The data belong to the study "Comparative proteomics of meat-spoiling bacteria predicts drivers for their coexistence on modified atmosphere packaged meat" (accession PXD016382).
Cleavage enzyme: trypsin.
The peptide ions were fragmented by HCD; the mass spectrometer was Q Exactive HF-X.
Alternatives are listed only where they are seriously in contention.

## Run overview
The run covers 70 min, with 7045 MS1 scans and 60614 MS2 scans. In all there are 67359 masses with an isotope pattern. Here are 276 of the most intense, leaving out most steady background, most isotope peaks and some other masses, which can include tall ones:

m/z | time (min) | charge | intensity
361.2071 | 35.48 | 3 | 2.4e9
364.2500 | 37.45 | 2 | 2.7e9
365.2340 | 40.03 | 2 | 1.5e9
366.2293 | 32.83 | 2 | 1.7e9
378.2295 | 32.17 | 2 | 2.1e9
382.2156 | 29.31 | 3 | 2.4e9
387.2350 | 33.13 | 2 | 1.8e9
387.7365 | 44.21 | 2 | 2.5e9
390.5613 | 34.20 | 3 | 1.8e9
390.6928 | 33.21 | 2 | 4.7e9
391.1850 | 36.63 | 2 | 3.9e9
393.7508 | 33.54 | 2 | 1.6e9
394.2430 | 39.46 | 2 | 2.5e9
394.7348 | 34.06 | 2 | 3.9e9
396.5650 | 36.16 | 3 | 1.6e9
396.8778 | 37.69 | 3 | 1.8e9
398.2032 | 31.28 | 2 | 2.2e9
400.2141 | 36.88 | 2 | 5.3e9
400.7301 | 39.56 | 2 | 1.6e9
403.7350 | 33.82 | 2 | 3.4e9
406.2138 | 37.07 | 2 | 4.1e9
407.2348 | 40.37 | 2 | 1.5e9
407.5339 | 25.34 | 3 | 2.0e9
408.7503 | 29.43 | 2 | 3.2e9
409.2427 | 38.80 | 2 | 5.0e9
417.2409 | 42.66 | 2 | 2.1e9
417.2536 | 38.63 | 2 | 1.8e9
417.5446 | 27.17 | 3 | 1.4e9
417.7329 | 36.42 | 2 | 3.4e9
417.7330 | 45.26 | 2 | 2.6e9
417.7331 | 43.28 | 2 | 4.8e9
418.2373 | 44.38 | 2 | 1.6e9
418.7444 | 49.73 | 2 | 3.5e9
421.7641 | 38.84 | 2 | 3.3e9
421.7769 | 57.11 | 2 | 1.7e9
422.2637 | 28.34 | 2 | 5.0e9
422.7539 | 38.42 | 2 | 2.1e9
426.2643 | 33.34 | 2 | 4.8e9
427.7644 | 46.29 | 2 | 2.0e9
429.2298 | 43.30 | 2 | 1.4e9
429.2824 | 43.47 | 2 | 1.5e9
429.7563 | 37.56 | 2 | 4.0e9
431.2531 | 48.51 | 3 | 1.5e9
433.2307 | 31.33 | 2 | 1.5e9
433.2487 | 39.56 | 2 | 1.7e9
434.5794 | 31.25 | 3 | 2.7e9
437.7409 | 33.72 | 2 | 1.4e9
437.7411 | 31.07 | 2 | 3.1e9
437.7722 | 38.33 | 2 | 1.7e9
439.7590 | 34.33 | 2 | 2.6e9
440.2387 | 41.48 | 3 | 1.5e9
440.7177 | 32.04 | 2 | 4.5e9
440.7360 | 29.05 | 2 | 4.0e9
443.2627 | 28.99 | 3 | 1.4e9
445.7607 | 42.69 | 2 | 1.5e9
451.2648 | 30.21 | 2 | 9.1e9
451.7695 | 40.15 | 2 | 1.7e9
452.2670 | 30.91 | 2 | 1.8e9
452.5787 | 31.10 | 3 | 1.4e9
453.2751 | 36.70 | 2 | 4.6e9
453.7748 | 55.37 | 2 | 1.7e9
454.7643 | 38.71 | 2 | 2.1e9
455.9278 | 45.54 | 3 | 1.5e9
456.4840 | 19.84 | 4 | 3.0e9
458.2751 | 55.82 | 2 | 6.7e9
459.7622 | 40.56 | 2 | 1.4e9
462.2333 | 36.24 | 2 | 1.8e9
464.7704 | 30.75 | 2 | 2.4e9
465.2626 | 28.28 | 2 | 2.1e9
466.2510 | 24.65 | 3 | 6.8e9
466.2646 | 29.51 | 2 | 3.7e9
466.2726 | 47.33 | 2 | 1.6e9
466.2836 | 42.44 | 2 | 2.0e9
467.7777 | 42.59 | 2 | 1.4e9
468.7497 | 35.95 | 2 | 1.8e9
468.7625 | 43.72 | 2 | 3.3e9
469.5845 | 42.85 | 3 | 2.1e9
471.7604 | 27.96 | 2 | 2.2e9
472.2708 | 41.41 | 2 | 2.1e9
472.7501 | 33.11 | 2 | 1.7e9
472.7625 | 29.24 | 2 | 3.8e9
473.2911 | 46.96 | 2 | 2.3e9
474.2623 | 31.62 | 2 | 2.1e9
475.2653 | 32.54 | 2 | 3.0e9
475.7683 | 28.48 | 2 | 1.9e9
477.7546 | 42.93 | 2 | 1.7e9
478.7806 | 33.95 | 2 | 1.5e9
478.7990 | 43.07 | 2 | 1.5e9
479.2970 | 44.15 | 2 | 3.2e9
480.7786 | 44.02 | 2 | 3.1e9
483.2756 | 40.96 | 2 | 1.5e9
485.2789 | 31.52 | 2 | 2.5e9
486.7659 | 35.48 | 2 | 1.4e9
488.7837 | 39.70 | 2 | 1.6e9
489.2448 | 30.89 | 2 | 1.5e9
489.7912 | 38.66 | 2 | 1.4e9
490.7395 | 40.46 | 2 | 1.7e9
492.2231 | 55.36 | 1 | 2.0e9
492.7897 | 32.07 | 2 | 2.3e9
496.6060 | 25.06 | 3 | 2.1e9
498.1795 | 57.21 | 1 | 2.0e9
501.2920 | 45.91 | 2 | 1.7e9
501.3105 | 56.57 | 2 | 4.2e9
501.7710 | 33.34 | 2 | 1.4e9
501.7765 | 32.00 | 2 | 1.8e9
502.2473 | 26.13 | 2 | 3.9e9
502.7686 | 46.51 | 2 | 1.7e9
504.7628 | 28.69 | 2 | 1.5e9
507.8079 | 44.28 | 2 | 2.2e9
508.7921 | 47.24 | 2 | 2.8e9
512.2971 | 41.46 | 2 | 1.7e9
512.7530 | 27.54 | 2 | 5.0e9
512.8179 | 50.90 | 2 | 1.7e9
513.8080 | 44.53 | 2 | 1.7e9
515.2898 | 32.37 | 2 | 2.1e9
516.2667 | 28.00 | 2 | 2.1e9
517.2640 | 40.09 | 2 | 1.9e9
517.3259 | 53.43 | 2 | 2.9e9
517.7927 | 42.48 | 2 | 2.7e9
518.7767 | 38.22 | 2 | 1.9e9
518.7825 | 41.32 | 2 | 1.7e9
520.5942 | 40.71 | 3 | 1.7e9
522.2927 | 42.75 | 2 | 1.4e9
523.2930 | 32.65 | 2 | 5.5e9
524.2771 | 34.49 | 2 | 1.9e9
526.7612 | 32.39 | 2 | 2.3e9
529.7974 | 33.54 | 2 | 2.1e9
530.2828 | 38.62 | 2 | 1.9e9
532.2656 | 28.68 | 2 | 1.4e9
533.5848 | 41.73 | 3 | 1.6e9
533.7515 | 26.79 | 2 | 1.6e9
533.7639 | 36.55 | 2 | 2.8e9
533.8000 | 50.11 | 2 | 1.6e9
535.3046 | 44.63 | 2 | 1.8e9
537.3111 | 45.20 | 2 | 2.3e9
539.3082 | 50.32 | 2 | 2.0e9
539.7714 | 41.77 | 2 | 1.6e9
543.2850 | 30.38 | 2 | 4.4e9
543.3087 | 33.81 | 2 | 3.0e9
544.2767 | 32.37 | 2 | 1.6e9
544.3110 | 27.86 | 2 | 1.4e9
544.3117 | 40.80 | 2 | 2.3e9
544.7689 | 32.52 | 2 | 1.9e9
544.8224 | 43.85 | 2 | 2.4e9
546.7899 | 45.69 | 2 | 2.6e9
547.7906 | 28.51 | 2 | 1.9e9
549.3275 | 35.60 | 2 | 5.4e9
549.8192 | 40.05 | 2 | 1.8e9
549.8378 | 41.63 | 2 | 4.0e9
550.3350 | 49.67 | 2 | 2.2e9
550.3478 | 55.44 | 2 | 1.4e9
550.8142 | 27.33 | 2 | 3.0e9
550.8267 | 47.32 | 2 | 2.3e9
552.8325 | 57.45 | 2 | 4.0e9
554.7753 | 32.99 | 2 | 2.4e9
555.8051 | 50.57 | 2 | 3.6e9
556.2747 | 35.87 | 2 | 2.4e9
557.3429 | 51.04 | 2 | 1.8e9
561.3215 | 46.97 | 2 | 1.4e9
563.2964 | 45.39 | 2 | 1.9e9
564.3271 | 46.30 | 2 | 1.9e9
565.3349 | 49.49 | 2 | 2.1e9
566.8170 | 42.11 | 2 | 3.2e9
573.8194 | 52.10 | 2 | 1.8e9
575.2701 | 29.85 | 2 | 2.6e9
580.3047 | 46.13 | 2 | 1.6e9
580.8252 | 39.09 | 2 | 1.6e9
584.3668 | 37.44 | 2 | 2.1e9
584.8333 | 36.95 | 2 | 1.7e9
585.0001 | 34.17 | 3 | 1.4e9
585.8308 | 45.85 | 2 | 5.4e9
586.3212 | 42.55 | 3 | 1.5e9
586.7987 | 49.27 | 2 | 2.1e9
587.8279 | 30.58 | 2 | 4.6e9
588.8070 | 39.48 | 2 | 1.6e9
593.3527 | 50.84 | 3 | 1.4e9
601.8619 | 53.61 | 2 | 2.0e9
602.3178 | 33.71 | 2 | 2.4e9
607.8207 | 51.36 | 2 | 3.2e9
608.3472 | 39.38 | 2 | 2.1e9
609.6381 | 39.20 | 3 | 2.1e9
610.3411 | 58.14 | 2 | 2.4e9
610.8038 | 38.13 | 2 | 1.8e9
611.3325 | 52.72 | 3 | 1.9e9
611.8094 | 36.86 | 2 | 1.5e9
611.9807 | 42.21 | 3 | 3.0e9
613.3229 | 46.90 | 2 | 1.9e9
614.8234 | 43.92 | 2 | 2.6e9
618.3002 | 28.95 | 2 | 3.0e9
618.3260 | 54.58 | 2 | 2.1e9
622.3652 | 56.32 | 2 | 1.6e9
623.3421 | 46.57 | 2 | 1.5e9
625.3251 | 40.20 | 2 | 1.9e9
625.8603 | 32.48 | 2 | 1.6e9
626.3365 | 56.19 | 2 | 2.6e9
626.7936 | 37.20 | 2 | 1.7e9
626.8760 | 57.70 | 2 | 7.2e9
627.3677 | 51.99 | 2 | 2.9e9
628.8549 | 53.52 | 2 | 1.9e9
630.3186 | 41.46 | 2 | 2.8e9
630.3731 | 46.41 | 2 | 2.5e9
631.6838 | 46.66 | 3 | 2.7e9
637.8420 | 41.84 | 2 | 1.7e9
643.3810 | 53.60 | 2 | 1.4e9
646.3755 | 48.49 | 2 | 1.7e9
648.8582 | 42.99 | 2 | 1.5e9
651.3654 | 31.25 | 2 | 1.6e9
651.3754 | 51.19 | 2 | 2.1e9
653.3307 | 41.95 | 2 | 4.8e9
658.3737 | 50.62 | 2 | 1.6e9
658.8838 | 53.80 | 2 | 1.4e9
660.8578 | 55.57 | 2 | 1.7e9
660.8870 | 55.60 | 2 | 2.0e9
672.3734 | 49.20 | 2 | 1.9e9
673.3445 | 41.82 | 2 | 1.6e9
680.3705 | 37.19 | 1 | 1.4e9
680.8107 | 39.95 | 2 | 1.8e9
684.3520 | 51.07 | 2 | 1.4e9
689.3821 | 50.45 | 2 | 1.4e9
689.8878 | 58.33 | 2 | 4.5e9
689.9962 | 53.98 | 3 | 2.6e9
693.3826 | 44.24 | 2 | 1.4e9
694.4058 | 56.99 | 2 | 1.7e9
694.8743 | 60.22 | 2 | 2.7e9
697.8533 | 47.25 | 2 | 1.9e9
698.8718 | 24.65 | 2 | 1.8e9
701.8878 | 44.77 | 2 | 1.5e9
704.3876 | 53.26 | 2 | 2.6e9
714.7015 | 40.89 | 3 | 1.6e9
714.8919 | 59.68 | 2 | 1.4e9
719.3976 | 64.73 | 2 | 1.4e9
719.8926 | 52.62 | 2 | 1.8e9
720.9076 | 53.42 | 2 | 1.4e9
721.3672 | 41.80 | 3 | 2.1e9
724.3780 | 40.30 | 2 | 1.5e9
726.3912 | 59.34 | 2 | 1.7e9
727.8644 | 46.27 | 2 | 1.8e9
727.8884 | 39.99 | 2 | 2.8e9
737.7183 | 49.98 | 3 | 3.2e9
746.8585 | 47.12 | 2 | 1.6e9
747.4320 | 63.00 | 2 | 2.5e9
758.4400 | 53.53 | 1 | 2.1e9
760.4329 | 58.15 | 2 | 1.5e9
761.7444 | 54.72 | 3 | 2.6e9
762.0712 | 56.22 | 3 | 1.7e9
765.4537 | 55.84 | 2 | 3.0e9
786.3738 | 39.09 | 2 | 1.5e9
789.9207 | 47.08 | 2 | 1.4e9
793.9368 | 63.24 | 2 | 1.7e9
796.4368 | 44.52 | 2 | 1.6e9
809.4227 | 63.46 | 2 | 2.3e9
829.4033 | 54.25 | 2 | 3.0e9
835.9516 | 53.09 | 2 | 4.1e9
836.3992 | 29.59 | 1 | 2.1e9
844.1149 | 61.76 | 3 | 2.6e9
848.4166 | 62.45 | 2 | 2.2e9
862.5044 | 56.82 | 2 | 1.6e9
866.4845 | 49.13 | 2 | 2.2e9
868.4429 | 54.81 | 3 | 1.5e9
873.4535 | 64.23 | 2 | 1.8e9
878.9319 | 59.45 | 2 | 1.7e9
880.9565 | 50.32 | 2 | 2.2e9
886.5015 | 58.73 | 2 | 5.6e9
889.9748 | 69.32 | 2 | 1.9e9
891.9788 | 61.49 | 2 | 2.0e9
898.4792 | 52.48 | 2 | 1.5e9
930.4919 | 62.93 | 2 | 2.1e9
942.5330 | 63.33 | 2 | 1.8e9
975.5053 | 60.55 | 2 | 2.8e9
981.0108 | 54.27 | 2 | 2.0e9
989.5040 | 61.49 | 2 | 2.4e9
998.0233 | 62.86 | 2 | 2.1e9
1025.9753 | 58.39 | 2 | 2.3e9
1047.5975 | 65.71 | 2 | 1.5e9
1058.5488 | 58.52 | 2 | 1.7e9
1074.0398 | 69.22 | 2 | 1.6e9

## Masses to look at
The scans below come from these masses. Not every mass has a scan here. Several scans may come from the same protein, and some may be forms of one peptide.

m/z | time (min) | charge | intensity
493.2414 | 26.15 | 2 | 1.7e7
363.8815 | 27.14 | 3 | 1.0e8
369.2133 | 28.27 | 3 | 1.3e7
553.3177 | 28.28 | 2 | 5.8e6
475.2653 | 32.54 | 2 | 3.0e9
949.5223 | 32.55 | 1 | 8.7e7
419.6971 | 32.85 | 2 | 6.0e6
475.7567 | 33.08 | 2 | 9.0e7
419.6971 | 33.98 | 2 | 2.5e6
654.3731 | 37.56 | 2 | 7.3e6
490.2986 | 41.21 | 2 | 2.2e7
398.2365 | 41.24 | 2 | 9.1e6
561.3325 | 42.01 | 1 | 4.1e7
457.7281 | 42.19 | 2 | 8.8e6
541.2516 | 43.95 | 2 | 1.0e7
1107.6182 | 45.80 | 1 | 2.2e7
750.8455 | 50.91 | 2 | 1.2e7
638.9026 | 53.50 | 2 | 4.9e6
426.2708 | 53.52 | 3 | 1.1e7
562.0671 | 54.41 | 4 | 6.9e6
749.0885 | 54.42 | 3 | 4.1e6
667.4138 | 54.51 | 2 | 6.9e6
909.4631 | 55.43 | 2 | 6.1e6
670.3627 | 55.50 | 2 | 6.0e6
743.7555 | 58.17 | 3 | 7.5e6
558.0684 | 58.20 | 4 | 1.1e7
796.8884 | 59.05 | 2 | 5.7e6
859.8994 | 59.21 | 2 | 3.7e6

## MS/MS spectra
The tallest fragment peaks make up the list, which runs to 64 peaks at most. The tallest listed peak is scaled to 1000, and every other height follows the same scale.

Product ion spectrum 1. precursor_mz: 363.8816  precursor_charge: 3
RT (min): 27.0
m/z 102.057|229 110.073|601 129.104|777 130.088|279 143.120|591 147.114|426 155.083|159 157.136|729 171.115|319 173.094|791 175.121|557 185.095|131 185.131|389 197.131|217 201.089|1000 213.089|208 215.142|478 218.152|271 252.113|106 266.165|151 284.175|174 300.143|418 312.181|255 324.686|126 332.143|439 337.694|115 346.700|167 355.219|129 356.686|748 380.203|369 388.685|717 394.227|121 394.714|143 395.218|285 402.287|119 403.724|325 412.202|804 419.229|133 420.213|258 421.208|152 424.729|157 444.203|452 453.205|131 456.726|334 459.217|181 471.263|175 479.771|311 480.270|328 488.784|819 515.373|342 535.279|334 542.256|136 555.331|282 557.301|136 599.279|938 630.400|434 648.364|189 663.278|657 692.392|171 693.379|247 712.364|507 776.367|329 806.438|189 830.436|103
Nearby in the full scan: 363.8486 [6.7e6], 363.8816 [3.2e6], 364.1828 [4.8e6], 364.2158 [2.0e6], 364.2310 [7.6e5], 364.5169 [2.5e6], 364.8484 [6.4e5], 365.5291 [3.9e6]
Fragment matches: 147.114 y1, 284.175 y2, 555.331 y5, 692.392 y6, 346.700 y6++, 806.438 y7, 403.724 y7++, 171.115 b2, 129.104 y1-H2O, 130.088 y1-NH3, 266.165 y2-H2O, 337.694 y6-H2O++, 394.714 y7-H2O++, 479.771 y9-H2O++, 395.218 b8-NH3++, 143.120 a2, 110.073 imm H, 480.270 y9-H2O++ iso1
Leading candidate: LGINHSLAHK
Match probability: 75%
Close rivals: LGINHSIAHK (confidence 15%)
From: Aldehyde-alcohol dehydrogenase (adhE, A0A9Q3SXY5)

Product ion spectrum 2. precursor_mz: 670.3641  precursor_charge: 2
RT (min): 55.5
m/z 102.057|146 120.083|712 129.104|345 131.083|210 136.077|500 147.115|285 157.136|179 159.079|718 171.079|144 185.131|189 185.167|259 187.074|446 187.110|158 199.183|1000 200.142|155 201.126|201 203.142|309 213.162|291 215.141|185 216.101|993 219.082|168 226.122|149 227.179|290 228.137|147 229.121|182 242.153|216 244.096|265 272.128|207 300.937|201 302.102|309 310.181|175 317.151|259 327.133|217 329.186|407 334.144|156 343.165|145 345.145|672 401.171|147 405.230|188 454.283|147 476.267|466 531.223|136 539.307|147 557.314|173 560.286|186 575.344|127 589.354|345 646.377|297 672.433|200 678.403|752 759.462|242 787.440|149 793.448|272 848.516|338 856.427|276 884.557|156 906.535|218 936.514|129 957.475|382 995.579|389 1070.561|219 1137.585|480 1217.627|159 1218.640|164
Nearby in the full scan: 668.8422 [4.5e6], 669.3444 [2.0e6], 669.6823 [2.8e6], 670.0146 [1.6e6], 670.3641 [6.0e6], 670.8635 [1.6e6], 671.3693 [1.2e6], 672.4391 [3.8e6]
Fragment matches: 203.142 y2, 678.403 y7, 848.516 y9, 995.579 y10, 159.079 b2, 216.101 b3, 345.145 b4, 1137.585 b12, 185.131 y2-H2O, 327.133 b4-H2O, 531.223 b6-H2O, 560.286 b12-H2O++, 131.083 a2, 317.151 a4, 242.153 internal GLA, 244.096 internal GGE, 334.144 internal GEF, 405.230 internal GLPH, 476.267 internal PHGLA, 589.354 internal PHGLAI, 102.057 imm E, 120.083 imm F
Leading candidate: TGGEFGLPHGLAIA
Match probability: 75%
From: Aldehyde-alcohol dehydrogenase (adhE, A0A9Q3SXY5), if the peptide is right

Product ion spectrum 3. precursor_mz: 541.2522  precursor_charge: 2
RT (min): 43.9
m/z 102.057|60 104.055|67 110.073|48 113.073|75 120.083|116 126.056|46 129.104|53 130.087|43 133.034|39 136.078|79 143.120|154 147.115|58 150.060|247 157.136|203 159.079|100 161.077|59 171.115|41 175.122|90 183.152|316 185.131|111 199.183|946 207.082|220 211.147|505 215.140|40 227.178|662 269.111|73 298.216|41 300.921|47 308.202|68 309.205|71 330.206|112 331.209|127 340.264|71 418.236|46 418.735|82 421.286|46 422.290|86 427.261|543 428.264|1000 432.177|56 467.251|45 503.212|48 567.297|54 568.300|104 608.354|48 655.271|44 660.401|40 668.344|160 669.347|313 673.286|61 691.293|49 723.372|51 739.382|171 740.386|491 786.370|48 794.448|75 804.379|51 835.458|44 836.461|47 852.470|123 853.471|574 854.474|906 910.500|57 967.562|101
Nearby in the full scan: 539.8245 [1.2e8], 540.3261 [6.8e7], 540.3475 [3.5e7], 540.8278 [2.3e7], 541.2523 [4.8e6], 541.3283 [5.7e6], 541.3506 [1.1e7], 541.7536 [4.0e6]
Fragment matches: 150.060 y1, 207.082 y2, 269.111 b2, 432.177 b3, 503.212 b4, 691.293 b6, 804.379 b7, 673.286 b6-H2O, 786.370 b7-H2O, 104.055 imm M, 110.073 imm H, 136.078 imm Y
Leading candidate: MHYASTLAGM
Match probability: 90%
From: Aldehyde-alcohol dehydrogenase (adhE, A0A9Q3SXY5)

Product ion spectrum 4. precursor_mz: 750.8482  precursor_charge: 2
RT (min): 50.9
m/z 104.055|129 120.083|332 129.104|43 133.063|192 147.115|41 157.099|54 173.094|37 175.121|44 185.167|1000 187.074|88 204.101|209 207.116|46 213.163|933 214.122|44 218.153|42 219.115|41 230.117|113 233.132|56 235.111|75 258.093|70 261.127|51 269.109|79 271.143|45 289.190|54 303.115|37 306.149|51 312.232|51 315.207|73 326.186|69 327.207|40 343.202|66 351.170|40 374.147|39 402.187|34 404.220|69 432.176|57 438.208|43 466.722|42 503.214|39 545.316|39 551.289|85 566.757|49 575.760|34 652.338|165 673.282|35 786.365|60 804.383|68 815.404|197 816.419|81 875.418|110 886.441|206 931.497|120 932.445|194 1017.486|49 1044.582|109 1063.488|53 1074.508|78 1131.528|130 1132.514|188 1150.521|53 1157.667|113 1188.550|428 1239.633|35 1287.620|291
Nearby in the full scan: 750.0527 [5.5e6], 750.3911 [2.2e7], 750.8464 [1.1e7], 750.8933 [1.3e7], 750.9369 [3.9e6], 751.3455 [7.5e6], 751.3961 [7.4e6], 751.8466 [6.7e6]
Against scan 3, the neutral mass is about 419.19 Da heavier. Shared peaks include scan 3's b2, b3, b4 and b7.
Fragment matches: 133.063 y1, 204.101 y2, 351.170 y3, 269.109 b2, 432.176 b3, 503.214 b4, 804.383 b7, 875.418 b8, 438.208 b8++, 932.445 b9, 466.722 b9++, 1063.488 b10, 1150.521 b11, 575.760 b11++, 187.074 y2-NH3, 673.282 b6-H2O, 786.365 b7-H2O, 1132.514 b11-H2O, 566.757 b11-H2O++, 306.149 internal SFA, 343.202 internal TLAG, 104.055 imm M, 120.083 imm F
Leading candidate: MHYASTLAGMSFAN
Match probability: 99%
From: Aldehyde-alcohol dehydrogenase (adhE, A0A9Q3SXY5)

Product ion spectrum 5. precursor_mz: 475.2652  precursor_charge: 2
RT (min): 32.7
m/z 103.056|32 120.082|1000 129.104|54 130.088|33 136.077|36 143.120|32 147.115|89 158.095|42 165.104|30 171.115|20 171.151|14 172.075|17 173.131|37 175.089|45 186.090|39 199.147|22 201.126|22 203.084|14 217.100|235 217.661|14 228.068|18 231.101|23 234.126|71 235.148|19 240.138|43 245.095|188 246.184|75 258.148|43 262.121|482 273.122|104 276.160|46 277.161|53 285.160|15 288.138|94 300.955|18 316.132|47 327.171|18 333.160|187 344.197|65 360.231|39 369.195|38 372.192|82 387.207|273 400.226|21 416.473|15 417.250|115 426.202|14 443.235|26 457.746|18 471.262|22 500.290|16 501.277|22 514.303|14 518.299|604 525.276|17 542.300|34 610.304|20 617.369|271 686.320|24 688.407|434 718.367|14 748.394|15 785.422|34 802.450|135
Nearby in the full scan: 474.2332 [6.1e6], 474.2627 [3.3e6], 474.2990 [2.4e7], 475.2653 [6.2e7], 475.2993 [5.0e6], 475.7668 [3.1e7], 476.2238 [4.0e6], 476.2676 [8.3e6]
Fragment matches: 147.115 y1, 246.184 y2, 360.231 y3, 417.250 y4, 518.299 y5, 617.369 y6, 688.407 y7, 802.450 y8, 262.121 b2, 333.160 b3, 129.104 y1-H2O, 130.088 y1-NH3, 400.226 y4-NH3, 500.290 y5-H2O, 501.277 y5-NH3, 785.422 y8-NH3, 245.095 b2-NH3, 316.132 b3-NH3, 234.126 a2, 143.120 internal AV-CO, 158.095 internal NA-CO, 171.115 internal AV, 172.075 internal GN, 173.131 internal VT-CO, 186.090 internal NA, 201.126 internal VT, 240.138 internal VTG-H2O, 258.148 internal VTG, 273.122 internal TGN, 285.160 internal NAV, 372.192 internal VTGN, 120.082 imm F
Leading candidate: FNAVTGNVK
Match probability: 99%
From: Aldehyde-alcohol dehydrogenase (adhE, A0A9Q3SXY5)

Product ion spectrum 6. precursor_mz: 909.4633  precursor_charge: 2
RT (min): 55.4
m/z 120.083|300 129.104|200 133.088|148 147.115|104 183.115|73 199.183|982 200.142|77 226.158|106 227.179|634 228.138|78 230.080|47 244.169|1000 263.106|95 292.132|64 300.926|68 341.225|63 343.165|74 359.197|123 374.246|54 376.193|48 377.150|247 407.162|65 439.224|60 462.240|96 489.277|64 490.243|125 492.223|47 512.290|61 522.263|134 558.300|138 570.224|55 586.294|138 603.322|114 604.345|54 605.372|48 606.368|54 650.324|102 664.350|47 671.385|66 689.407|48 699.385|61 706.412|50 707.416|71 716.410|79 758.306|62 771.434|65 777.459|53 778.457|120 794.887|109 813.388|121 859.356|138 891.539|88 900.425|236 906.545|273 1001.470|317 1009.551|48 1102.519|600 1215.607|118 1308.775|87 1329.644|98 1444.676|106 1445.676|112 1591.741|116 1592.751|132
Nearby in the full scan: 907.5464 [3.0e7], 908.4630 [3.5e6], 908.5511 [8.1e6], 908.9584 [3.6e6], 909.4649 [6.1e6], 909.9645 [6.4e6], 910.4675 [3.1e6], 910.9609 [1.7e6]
Fragment matches: 147.115 y1, 244.169 y2, 359.197 y3, 522.263 y4, 650.324 y5, 813.388 y6, 900.425 y7, 1001.470 y8, 1102.519 y9, 1215.607 y10, 1329.644 y11, 1444.676 y12, 1591.741 y13, 227.179 b2, 374.246 b3, 489.277 b4, 603.322 b5, 716.410 b6, 129.104 y1-H2O, 226.158 y2-H2O, 586.294 b5-NH3, 699.385 b6-NH3, 199.183 a2, 200.142 internal NL-CO, 228.138 internal NL, 230.080 internal DN, 263.106 internal FD, 292.132 internal YQ, 343.165 internal DNL, 376.193 internal IFD, 377.150 internal FDN, 407.162 internal QYD, 570.224 internal YQYD, 120.083 imm F, 1445.676 y12 iso1, 1592.751 y13 iso1
Leading candidate: LIFDNLTTSYQYDPK
Match probability: 99%
From: Aldehyde-alcohol dehydrogenase (adhE, A0A9Q3SXY5)

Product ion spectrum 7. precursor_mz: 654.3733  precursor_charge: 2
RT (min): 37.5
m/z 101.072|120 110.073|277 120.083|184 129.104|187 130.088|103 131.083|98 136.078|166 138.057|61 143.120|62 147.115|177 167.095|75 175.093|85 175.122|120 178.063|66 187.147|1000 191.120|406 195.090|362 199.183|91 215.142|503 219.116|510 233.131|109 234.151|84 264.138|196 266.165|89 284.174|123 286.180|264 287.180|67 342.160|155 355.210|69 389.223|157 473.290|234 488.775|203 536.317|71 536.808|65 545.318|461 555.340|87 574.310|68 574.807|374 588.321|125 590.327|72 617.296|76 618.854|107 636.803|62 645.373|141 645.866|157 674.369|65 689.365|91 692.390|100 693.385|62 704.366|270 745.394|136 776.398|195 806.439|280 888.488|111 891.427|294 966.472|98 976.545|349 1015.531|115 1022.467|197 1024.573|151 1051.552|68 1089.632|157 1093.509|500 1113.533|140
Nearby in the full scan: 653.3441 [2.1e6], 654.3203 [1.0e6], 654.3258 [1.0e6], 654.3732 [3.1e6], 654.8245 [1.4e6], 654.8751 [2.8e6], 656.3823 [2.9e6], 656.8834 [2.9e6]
Fragment matches: 147.115 y1, 284.174 y2, 355.210 y3, 692.390 y6, 806.439 y7, 976.545 y9, 488.775 y9++, 1089.632 y10, 545.318 y10++, 618.854 y11++, 219.116 b2, 389.223 b4, 1024.573 b10, 129.104 y1-H2O, 130.088 y1-NH3, 266.165 y2-H2O, 536.317 y10-H2O++, 536.808 y10-NH3++, 191.120 a2, 645.373 prec-H2O++, 645.866 prec-NH3++, 110.073 imm H, 120.083 imm F
Leading candidate: AFLGINHSLAHK
Match probability: 80%
Close rivals: AFLGINHSIAHK (confidence 20%)
From: Aldehyde-alcohol dehydrogenase (adhE, A0A9Q3SXY5)

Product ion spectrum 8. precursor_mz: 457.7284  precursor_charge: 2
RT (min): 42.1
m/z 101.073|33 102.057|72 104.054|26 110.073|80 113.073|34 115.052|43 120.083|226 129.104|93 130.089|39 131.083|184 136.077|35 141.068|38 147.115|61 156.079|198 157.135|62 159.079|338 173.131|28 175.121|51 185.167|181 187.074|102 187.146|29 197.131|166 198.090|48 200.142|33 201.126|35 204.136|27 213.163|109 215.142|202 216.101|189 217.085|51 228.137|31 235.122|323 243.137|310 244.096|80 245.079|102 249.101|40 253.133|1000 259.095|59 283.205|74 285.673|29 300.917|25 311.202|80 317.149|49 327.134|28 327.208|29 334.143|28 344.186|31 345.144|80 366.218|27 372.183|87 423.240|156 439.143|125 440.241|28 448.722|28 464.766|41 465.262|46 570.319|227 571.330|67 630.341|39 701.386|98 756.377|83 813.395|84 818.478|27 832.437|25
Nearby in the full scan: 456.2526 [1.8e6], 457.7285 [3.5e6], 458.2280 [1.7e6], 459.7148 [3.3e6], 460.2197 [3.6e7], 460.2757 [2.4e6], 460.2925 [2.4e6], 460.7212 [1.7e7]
Fragment matches: 156.079 y1, 253.133 y2, 366.218 y3, 423.240 y4, 756.377 y7, 813.395 y8, 159.079 b2, 216.101 b3, 345.144 b4, 235.122 y2-H2O, 141.068 b2-H2O, 198.090 b3-H2O, 327.134 b4-H2O, 131.083 a2, 317.149 a4, 448.722 prec-H2O++, 115.052 internal GG, 187.074 internal GE, 244.096 internal GGE, 334.143 internal GEF, 102.057 imm E, 110.073 imm H, 120.083 imm F
Leading candidate: TGGEFGLPH
Match probability: 99%
From: Aldehyde-alcohol dehydrogenase (adhE, A0A9Q3SXY5)

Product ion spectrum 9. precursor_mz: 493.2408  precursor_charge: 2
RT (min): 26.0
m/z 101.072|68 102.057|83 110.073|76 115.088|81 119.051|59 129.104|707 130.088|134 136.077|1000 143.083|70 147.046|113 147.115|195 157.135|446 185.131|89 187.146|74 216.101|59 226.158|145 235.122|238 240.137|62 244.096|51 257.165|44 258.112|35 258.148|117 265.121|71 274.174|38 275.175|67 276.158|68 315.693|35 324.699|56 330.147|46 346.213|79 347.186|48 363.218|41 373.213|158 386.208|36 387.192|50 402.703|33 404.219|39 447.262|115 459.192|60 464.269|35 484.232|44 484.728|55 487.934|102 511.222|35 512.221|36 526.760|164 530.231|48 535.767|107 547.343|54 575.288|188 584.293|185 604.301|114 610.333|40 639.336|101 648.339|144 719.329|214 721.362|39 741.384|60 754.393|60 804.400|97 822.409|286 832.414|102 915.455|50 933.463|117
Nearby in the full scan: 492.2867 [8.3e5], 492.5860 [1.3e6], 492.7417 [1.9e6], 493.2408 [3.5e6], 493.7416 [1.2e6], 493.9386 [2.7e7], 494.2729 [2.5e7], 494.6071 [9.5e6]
Fragment matches: 147.115 y1, 275.175 y2, 346.213 y3, 447.262 y4, 610.333 y5, 347.186 y6++, 822.409 y7, 129.104 y1-H2O, 130.088 y1-NH3, 257.165 y2-H2O, 258.148 y2-NH3, 804.400 y7-H2O, 402.703 y7-H2O++, 265.121 a2, 484.232 prec-H2O++, 484.728 prec-NH3++, 101.072 imm Q, 102.057 imm E, 136.077 imm Y
Leading candidate: YET(-18.01)YTAQK
Match probability: 75%
Close rivals: YE(-18.01)TYTAQK (confidence 15%)
From: Aldehyde-alcohol dehydrogenase (adhE, A0A9Q3SXY5)

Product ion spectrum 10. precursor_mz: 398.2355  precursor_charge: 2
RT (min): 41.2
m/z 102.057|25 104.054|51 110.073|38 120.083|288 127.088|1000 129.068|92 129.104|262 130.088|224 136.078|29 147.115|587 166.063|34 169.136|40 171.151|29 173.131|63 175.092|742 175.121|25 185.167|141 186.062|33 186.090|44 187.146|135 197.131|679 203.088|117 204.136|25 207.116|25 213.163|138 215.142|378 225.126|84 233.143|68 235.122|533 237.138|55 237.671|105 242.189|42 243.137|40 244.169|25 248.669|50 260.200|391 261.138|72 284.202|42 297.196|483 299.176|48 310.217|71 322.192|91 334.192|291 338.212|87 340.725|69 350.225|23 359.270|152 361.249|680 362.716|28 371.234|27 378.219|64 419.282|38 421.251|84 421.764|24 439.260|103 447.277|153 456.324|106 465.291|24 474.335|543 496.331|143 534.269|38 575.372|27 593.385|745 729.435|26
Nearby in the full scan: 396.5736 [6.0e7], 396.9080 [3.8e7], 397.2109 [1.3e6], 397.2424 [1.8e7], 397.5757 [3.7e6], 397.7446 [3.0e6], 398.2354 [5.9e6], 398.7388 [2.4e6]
Fragment matches: 147.115 y1, 260.200 y2, 359.270 y3, 496.331 y4, 248.669 y4++, 593.385 y5, 297.196 y5++, 362.716 y6++, 203.088 b2, 129.104 y1-H2O, 130.088 y1-NH3, 242.189 y2-H2O, 175.092 a2, 334.192 internal PHV, 350.225 internal HVI, 447.277 internal PHVI, 104.054 imm M, 110.073 imm H
Leading candidate: AMPHVIK
Match probability: 99%
From: Aldehyde-alcohol dehydrogenase (adhE, A0A9Q3SXY5)

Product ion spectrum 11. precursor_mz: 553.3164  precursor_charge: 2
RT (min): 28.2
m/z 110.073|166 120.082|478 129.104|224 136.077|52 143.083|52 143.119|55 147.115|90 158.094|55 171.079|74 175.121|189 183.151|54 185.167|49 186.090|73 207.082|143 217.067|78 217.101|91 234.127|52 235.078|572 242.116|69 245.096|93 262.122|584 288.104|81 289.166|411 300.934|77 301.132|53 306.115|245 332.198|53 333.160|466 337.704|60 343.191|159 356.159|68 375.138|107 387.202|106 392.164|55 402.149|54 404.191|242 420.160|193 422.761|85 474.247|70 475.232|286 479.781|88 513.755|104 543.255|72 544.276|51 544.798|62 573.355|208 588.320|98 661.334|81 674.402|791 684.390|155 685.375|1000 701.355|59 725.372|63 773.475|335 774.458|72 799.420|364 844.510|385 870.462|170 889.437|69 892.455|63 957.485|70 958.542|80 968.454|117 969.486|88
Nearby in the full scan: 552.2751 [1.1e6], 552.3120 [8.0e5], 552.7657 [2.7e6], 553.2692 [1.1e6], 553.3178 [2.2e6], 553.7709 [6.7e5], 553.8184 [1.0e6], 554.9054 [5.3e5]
Against scan 5, this peptide measures about 156.10 Da heavier. Shared peaks include that scan's b2 and b3. Shifted by that mass: scan 5's y4 to 573.355 (y5 here), y5 to 674.402 (y6 here), y6 to 773.475 (y7 here), y7 to 844.510 (y8 here).
Fragment matches: 175.121 y1, 573.355 y5, 674.402 y6, 337.704 y6++, 773.475 y7, 844.510 y8, 422.761 y8++, 479.781 y9++, 262.122 b2, 333.160 b3, 158.094 y1-NH3, 245.096 b2-NH3, 234.127 a2, 544.798 prec-NH3++, 120.082 imm F
Leading candidate: FNAVTGNVKR
Match probability: 99%
From: Aldehyde-alcohol dehydrogenase (adhE, A0A9Q3SXY5)
Looks chimeric with: M(+15.99)SANPIANGGR/2 at m/z 552.27, with 235.078 b2, 289.166 y3, 306.115 b3, 420.160 b4, 474.247 y5, 684.390 y7

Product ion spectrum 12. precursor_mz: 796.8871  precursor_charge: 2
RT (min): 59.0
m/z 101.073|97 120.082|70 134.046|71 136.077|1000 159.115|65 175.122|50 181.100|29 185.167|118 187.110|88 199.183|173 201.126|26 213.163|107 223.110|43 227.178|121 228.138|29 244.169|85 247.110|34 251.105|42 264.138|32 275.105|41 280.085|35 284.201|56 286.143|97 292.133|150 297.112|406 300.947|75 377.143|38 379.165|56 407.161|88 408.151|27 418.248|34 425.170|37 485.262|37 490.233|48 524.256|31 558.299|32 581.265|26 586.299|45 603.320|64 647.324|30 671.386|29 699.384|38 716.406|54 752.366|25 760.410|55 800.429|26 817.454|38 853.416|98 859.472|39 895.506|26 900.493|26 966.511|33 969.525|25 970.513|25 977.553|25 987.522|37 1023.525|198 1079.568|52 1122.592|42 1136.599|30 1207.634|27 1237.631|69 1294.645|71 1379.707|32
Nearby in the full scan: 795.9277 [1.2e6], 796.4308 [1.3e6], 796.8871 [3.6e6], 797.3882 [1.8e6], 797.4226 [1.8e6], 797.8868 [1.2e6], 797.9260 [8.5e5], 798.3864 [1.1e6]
Against scan 6, this peptide measures about 225.15 Da lighter. Recurring here: scan 6's b2, b5 and b6. Shifted by that mass: that scan's y3 to 134.046 (y1 here), y4 to 297.112 (y2 here), y5 to 425.170 (y3 here).
Fragment matches: 134.046 y1, 297.112 y2, 425.170 y3, 227.178 b2, 603.320 b5, 716.406 b6, 817.454 b7, 407.161 y3-H2O, 586.299 b5-NH3, 699.384 b6-NH3, 800.429 b7-NH3, 900.493 b8-H2O, 987.522 b9-H2O, 199.183 a2, 223.110 internal SY-CO, 228.138 internal NL, 251.105 internal SY, 264.138 internal YQ-CO, 292.133 internal YQ, 379.165 internal SYQ, 490.233 internal IFDN, 101.073 imm Q, 120.082 imm F, 136.077 imm Y
Leading candidate: LIFDNLTTSYQYD
Match probability: 99%
From: Aldehyde-alcohol dehydrogenase (adhE, A0A9Q3SXY5)

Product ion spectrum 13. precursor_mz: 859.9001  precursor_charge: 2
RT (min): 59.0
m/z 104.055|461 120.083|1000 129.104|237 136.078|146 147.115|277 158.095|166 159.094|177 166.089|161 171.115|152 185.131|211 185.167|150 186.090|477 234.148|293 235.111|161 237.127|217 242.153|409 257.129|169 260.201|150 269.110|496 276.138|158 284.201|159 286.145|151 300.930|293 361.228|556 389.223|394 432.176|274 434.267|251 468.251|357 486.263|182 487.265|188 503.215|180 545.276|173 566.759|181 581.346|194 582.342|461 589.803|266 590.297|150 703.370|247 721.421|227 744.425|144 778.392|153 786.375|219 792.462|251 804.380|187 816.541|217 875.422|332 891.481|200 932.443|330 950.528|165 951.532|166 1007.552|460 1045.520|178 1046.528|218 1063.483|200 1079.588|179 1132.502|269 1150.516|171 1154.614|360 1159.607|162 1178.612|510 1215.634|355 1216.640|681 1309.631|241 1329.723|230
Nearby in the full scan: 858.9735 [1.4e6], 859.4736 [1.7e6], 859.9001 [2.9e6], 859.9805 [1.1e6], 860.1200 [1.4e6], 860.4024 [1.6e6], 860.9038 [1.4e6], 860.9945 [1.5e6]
Against scan 4, the neutral mass is about 218.10 Da heavier. Shared peaks include that scan's b2, b3, b4, b7, b8, b9, b10 and b11.
Fragment matches: 166.089 y1, 237.127 y2, 269.110 b2, 432.176 b3, 503.215 b4, 804.380 b7, 875.422 b8, 932.443 b9, 1063.483 b10, 1150.516 b11, 786.375 b7-H2O, 1132.502 b11-H2O, 566.759 b11-H2O++, 242.153 internal LAG, 257.129 internal ANA, 104.055 imm M, 120.083 imm F, 136.078 imm Y
Leading candidate: MHYASTLAGMSFANAF
Match probability: 99%
From: Aldehyde-alcohol dehydrogenase (adhE, A0A9Q3SXY5)

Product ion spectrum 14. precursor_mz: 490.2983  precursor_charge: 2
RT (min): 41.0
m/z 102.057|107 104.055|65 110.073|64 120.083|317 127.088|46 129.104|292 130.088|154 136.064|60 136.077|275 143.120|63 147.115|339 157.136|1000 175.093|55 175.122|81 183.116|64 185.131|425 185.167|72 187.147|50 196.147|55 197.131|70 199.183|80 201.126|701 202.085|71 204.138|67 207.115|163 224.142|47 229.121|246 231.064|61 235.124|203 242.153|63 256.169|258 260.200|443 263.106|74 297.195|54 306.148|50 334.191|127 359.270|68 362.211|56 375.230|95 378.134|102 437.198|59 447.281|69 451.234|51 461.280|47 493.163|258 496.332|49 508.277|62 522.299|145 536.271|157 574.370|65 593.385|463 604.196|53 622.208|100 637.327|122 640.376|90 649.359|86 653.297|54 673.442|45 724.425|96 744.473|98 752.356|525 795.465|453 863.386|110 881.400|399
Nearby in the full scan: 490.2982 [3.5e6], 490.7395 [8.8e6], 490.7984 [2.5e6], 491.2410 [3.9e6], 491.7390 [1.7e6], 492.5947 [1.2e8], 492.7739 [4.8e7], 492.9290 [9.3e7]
Relative to scan 10, the neutral mass is about 184.13 Da heavier. The two peak together, so the shorter may have broken off the longer in the ion source. Shared peaks include scan 10's y1, y2, y3, y4, y5 and y5++.
Fragment matches: 147.115 y1, 260.200 y2, 359.270 y3, 496.332 y4, 593.385 y5, 297.195 y5++, 724.425 y6, 795.465 y7, 185.131 b2, 256.169 b3, 129.104 y1-H2O, 130.088 y1-NH3, 157.136 a2, 334.191 internal PHV, 447.281 internal PHVI, 104.055 imm M, 110.073 imm H
Leading candidate: AIAMPHVIK
Match probability: 99%
From: Aldehyde-alcohol dehydrogenase (adhE, A0A9Q3SXY5)

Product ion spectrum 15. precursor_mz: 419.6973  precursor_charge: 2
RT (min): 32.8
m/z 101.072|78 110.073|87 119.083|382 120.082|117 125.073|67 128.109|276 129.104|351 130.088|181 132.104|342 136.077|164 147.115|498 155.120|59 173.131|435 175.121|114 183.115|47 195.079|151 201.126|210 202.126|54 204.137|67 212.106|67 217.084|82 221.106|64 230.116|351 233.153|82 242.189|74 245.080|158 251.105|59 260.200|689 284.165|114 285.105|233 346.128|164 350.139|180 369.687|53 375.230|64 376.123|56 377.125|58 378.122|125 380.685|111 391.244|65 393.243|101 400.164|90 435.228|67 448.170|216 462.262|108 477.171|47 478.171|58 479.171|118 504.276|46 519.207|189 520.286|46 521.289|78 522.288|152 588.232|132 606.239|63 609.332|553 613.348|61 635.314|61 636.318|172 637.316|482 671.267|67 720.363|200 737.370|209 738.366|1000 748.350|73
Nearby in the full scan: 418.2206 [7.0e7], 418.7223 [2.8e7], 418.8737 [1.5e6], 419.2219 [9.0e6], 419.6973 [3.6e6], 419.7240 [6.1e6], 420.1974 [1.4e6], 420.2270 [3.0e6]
Fragment matches: 132.104 y1, 233.153 y2, 285.105 b2, 448.170 b3, 519.207 b4, 606.239 b5, 221.106 b2-CH4SO, 251.105 b4-H2O++, 588.232 b5-H2O, 110.073 imm H, 136.077 imm Y
Leading candidate: M(+15.99)HYASTL
Match probability: 70%
From: Aldehyde-alcohol dehydrogenase (adhE, A0A9Q3SXY5), if the peptide is right

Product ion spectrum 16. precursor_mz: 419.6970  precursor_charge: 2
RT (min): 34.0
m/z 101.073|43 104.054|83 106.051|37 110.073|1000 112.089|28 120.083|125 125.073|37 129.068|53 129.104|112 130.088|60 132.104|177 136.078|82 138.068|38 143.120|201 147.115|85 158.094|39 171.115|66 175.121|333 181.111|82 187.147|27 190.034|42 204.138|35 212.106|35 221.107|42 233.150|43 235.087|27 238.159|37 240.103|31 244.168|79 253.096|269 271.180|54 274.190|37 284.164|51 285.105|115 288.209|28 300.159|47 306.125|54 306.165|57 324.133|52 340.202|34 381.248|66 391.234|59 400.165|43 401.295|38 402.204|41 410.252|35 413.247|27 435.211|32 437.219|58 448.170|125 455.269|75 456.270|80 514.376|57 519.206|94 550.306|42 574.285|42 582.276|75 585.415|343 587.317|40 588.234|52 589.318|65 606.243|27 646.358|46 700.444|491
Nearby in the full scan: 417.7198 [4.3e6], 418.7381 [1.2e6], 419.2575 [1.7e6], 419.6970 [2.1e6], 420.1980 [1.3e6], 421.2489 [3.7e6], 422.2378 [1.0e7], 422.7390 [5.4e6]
Fragment matches: 132.104 y1, 233.150 y2, 285.105 b2, 448.170 b3, 519.206 b4, 606.243 b5, 221.107 b2-CH4SO, 588.234 b5-H2O, 104.054 imm M, 110.073 imm H, 136.078 imm Y
Leading candidate: M(+15.99)HYASTL
Match probability: 65%
From: Aldehyde-alcohol dehydrogenase (adhE, A0A9Q3SXY5), if the peptide is right

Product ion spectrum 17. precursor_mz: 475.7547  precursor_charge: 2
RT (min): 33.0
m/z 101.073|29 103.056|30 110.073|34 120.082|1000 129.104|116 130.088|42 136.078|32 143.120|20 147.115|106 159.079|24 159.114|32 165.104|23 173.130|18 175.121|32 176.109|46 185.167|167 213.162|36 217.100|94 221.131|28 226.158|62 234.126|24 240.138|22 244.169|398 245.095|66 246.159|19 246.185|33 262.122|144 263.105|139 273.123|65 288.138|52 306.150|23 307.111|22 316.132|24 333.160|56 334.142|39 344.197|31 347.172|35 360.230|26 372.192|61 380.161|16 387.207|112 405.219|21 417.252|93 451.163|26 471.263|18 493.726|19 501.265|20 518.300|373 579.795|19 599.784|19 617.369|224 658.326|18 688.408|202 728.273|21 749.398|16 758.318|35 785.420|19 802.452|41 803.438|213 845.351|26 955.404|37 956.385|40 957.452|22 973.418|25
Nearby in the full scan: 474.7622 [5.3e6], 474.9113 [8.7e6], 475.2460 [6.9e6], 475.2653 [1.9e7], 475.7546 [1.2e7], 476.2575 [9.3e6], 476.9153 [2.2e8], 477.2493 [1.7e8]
Against scan 5, the neutral mass is about 0.98 Da heavier. Recurring here: that scan's y1, y2, y3, y4, y5, y6 and y7. Shifted by that mass: that scan's b2 to 263.105, b3 to 334.142, y8 to 803.438.
Fragment matches: 147.115 y1, 246.185 y2, 360.230 y3, 417.252 y4, 518.300 y5, 617.369 y6, 688.408 y7, 803.438 y8, 263.105 b2, 334.142 b3, 129.104 y1-H2O, 130.088 y1-NH3, 785.420 y8-H2O, 245.095 b2-H2O, 316.132 b3-H2O, 306.150 a3, 159.079 internal TG, 273.123 internal TGN, 372.192 internal VTGN, 120.082 imm F
Leading candidate: FN(+0.98)AVTGNVK
Match probability: 85%
Close rivals: FNAVTGNVK selected as M+1 (confidence 10%)
From: Aldehyde-alcohol dehydrogenase (adhE, A0A9Q3SXY5)

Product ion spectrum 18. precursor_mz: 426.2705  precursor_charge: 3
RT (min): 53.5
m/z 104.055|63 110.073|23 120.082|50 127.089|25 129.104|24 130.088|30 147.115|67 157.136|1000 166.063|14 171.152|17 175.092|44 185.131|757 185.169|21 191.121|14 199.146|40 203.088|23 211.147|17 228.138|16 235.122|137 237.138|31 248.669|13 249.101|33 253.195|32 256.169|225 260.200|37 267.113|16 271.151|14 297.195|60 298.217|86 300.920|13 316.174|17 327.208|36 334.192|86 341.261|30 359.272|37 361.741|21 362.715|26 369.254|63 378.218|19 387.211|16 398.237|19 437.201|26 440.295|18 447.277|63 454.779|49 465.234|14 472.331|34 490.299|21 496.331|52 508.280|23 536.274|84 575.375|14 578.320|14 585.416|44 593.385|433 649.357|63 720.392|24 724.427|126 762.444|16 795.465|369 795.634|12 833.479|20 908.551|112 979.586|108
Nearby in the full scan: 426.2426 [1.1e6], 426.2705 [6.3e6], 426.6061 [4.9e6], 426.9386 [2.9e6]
Relative to scan 14, the neutral mass is about 297.21 Da heavier. Recurring here: that scan's y1, y2, y3, y4, y5, y5++, y6 and y7.
Fragment matches: 147.115 y1, 260.200 y2, 359.272 y3, 496.331 y4, 248.669 y4++, 593.385 y5, 297.195 y5++, 724.427 y6, 362.715 y6++, 795.465 y7, 398.237 y7++, 908.551 y8, 454.779 y8++, 979.586 y9, 490.299 y9++, 185.131 b2, 298.217 b3, 369.254 b4, 129.104 y1-H2O, 130.088 y1-NH3, 341.261 y3-H2O, 157.136 a2, 175.092 internal AM-CO, 203.088 internal AM, 235.122 internal PH, 237.138 internal HV, 256.169 internal AIA, 316.174 internal IAM, 334.192 internal PHV, 387.211 internal AIAM, 437.201 internal AMPH, 447.277 internal PHVI, 465.234 internal MPHV, 104.055 imm M, 110.073 imm H
Leading candidate: LAIAIAMPHVIK
Match probability: 99%
From: Aldehyde-alcohol dehydrogenase (adhE, A0A9Q3SXY5)

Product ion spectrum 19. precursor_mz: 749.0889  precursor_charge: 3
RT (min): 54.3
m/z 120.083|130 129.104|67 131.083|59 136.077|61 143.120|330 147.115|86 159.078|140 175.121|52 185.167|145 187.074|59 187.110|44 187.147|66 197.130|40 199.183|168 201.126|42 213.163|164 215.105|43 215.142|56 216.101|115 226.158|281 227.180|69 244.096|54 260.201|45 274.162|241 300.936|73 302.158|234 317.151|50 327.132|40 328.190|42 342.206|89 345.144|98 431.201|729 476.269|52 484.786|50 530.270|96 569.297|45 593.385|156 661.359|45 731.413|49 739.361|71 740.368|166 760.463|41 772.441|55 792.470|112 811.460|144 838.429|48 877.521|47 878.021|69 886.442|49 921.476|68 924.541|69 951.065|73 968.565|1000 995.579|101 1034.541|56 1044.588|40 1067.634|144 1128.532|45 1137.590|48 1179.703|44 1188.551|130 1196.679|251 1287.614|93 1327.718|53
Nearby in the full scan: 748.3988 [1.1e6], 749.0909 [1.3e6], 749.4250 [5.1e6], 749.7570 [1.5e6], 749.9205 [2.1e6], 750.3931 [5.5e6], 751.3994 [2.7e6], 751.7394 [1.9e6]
Relative to scan 18, the neutral mass is about 968.46 Da heavier. Shared peaks include that scan's y1, y2 and y5.
Fragment matches: 147.115 y1, 260.201 y2, 593.385 y5, 811.460 y7, 924.541 y8, 995.579 y9, 1179.703 y11, 792.470 y15++, 877.521 y17++, 951.065 y18++, 159.078 b2, 216.101 b3, 345.144 b4, 1137.590 b12, 569.297 b12++, 661.359 b14++, 129.104 y1-H2O, 327.132 b4-H2O, 131.083 a2, 317.151 a4, 244.096 internal GGE, 476.269 internal PHGLA, 120.083 imm F, 878.021 y17++ iso1
Leading candidate: TGGEFGLPHGLAIAIAM(+15.99)PHVIK
Match probability: 99%
From: Aldehyde-alcohol dehydrogenase (adhE, A0A9Q3SXY5)

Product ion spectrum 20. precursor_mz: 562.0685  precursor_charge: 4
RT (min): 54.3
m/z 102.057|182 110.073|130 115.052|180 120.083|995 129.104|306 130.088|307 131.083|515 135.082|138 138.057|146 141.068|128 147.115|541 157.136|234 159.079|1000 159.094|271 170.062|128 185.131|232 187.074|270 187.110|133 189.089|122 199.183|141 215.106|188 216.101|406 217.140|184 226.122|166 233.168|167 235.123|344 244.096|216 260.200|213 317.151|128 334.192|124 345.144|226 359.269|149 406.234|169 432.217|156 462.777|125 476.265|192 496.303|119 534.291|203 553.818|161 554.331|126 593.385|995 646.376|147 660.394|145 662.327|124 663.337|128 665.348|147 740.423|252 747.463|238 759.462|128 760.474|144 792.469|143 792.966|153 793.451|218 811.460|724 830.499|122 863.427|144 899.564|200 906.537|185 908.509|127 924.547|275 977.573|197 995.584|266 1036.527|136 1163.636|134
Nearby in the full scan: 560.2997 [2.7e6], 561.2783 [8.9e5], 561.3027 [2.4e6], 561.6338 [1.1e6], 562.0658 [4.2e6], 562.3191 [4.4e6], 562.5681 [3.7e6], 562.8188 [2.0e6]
The same neutral mass as scan 19, at another charge and at about the same time. Shared peaks include scan 19's b4, y1, y2, y5, y7, y8, y9 and y15++.
Fragment matches: 147.115 y1, 260.200 y2, 359.269 y3, 593.385 y5, 740.423 y6, 811.460 y7, 406.234 y7++, 924.547 y8, 462.777 y8++, 995.584 y9, 792.469 y15++, 159.079 b2, 216.101 b3, 345.144 b4, 662.327 b7, 129.104 y1-H2O, 130.088 y1-NH3, 747.463 y7-CH4SO, 760.474 y15-CH4SO++, 141.068 b2-H2O, 131.083 a2, 317.151 a4, 115.052 internal GG, 157.136 internal LA-CO, 185.131 internal LA, 187.074 internal GE, 235.123 internal PH, 244.096 internal GGE, 334.192 internal PHV, 476.265 internal PHGLA, 102.057 imm E, 110.073 imm H, 120.083 imm F, 792.966 y15++ iso1
Leading candidate: TGGEFGLPHGLAIAIAM(+15.99)PHVIK
Match probability: 99%
From: Aldehyde-alcohol dehydrogenase (adhE, A0A9Q3SXY5)

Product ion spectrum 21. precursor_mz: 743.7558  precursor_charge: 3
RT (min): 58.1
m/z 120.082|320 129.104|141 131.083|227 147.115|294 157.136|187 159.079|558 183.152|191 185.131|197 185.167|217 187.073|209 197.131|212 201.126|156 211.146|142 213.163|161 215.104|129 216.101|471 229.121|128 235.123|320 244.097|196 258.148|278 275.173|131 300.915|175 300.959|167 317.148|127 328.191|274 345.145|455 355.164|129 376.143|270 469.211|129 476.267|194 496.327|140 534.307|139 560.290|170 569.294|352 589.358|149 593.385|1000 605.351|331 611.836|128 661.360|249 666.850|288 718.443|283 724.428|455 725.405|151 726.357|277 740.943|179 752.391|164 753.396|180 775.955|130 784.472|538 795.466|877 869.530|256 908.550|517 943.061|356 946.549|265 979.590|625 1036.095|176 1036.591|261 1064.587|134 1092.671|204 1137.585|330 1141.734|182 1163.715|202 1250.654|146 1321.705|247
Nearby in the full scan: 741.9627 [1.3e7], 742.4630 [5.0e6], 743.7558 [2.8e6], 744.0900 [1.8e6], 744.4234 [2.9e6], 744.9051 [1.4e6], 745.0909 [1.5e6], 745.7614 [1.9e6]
Compared with scan 19, the neutral mass is about 16.00 Da lighter. The peaks in common include that scan's b2, b3, b4, b12, b12++, b14++, y1 and y5. Shifted by that mass, divided by the ion's charge: that scan's y7 to 795.466, y8 to 908.550, y9 to 979.590, y11 to 1163.715, y15++ to 784.472.
Fragment matches: 147.115 y1, 496.327 y4, 593.385 y5, 724.428 y6, 795.466 y7, 908.550 y8, 979.590 y9, 1092.671 y10, 1163.715 y11, 784.472 y15++, 869.530 y17++, 943.061 y18++, 1036.095 y20++, 159.079 b2, 216.101 b3, 345.145 b4, 1137.585 b12, 569.294 b12++, 1321.705 b14, 661.360 b14++, 129.104 y1-H2O, 775.955 y15-NH3++, 560.290 b12-H2O++, 131.083 a2, 317.148 a4, 157.136 internal LA-CO, 183.152 internal LP-CO, 185.131 internal LA, 185.167 internal VI-CO, 187.073 internal GE, 211.146 internal LP, 213.163 internal VI, 235.123 internal PH, 244.097 internal GGE, 476.267 internal PHGLA, 120.082 imm F, 1036.591 y20++ iso1
Leading candidate: TGGEFGLPHGLAIAIAMPHVIK
Match probability: 99%
From: Aldehyde-alcohol dehydrogenase (adhE, A0A9Q3SXY5)

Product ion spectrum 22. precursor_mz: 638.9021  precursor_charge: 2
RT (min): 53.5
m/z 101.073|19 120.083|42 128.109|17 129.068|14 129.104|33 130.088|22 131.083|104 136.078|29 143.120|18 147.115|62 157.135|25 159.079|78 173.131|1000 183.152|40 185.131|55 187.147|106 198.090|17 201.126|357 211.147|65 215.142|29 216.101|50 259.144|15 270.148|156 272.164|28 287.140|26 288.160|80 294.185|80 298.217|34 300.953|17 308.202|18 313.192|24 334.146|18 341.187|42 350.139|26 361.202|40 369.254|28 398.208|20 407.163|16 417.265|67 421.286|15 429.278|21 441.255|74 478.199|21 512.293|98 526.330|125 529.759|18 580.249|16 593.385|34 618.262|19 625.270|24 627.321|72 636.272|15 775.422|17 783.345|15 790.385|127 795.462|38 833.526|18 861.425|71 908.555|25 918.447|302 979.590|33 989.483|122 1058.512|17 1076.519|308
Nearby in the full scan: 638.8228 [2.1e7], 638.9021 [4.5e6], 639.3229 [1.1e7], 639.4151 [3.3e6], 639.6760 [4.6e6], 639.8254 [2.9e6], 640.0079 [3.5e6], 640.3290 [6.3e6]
Same neutral mass as scan 18, at another charge and at about the same time. The peaks in common include that scan's b2, b3, b4, y1, y5, y7, y8 and y9.
Fragment matches: 147.115 y1, 593.385 y5, 795.462 y7, 908.555 y8, 979.590 y9, 185.131 b2, 298.217 b3, 369.254 b4, 129.104 y1-H2O, 130.088 y1-NH3, 157.135 a2
Leading candidate: LAIAIAMPHVIK
Match probability: 75%
From: Aldehyde-alcohol dehydrogenase (adhE, A0A9Q3SXY5), if the peptide is right

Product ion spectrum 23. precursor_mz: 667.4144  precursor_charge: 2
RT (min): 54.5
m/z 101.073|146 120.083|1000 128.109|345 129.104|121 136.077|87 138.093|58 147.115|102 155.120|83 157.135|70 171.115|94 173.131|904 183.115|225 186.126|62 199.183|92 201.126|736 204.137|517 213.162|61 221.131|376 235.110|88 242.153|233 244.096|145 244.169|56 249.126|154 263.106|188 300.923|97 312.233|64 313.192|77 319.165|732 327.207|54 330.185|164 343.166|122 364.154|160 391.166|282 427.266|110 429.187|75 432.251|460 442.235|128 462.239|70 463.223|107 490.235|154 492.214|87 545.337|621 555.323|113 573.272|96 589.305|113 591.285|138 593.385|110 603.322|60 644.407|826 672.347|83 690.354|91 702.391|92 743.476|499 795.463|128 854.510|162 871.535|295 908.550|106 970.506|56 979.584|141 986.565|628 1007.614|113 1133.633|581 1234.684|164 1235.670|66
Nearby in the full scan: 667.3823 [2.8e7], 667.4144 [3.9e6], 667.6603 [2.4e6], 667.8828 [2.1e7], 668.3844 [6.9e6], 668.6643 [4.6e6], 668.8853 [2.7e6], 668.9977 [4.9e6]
Against scan 18, the neutral mass is about 57.02 Da heavier. The peaks in common include that scan's y1, y5, y7, y8 and y9. Moved by the same mass: scan 18's b2 to 242.153 (b3 here).
Fragment matches: 147.115 y1, 593.385 y5, 795.463 y7, 908.550 y8, 979.584 y9, 171.115 b2, 242.153 b3, 129.104 y1-H2O
Leading candidate: GLAIAIAMPHVIK
Match probability: 70%
From: Aldehyde-alcohol dehydrogenase (adhE, A0A9Q3SXY5), if the peptide is right

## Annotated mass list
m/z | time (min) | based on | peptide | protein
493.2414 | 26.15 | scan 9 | YET(-18.01)YTAQK (site uncertain) | adhE
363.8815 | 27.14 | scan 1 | LGINHSLAHK (I or L uncertain) | adhE
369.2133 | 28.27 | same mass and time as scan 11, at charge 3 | FNAVTGNVKR | adhE
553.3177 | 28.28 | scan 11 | FNAVTGNVKR | adhE
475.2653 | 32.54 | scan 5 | FNAVTGNVK | adhE
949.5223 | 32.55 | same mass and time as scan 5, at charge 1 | FNAVTGNVK | adhE
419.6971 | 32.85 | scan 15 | M(+15.99)HYASTL (uncertain) | adhE, if the peptide is right
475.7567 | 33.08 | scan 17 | FN(+0.98)AVTGNVK | adhE
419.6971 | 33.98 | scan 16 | M(+15.99)HYASTL (uncertain) | adhE, if the peptide is right
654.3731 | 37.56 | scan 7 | AFLGINHSLAHK (I or L uncertain) | adhE
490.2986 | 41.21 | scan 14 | AIAMPHVIK | adhE
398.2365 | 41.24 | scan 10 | AMPHVIK | adhE
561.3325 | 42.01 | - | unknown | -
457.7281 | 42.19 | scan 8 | TGGEFGLPH | adhE
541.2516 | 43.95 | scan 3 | MHYASTLAGM | adhE
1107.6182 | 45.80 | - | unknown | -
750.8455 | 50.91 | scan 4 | MHYASTLAGMSFAN | adhE
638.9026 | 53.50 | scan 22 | LAIAIAMPHVIK (uncertain) | adhE, if the peptide is right
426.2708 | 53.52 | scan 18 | LAIAIAMPHVIK | adhE
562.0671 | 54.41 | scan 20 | TGGEFGLPHGLAIAIAM(+15.99)PHVIK | adhE
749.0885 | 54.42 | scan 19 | TGGEFGLPHGLAIAIAM(+15.99)PHVIK | adhE
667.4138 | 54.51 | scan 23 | GLAIAIAMPHVIK (uncertain) | adhE, if the peptide is right
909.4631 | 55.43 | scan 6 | LIFDNLTTSYQYDPK | adhE
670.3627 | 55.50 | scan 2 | TGGEFGLPHGLAIA (uncertain) | adhE, if the peptide is right
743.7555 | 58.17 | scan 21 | TGGEFGLPHGLAIAIAMPHVIK | adhE
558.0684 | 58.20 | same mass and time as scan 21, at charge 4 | TGGEFGLPHGLAIAIAMPHVIK | adhE
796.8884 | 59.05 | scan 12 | LIFDNLTTSYQYD | adhE
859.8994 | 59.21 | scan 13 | MHYASTLAGMSFANAF | adhE

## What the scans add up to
- Scans 1, 3, 4, 5, 6, 7, 8, 9, 10, 11, 12, 13, 14, 17, 18, 19, 20 and 21: 15 peptides of Aldehyde-alcohol dehydrogenase (adhE, A0A9Q3SXY5). These scans cover residues 716-730, 743-800 and 806-813 of its 900 residues. Scans 2, 15, 16, 22 and 23 may belong here too.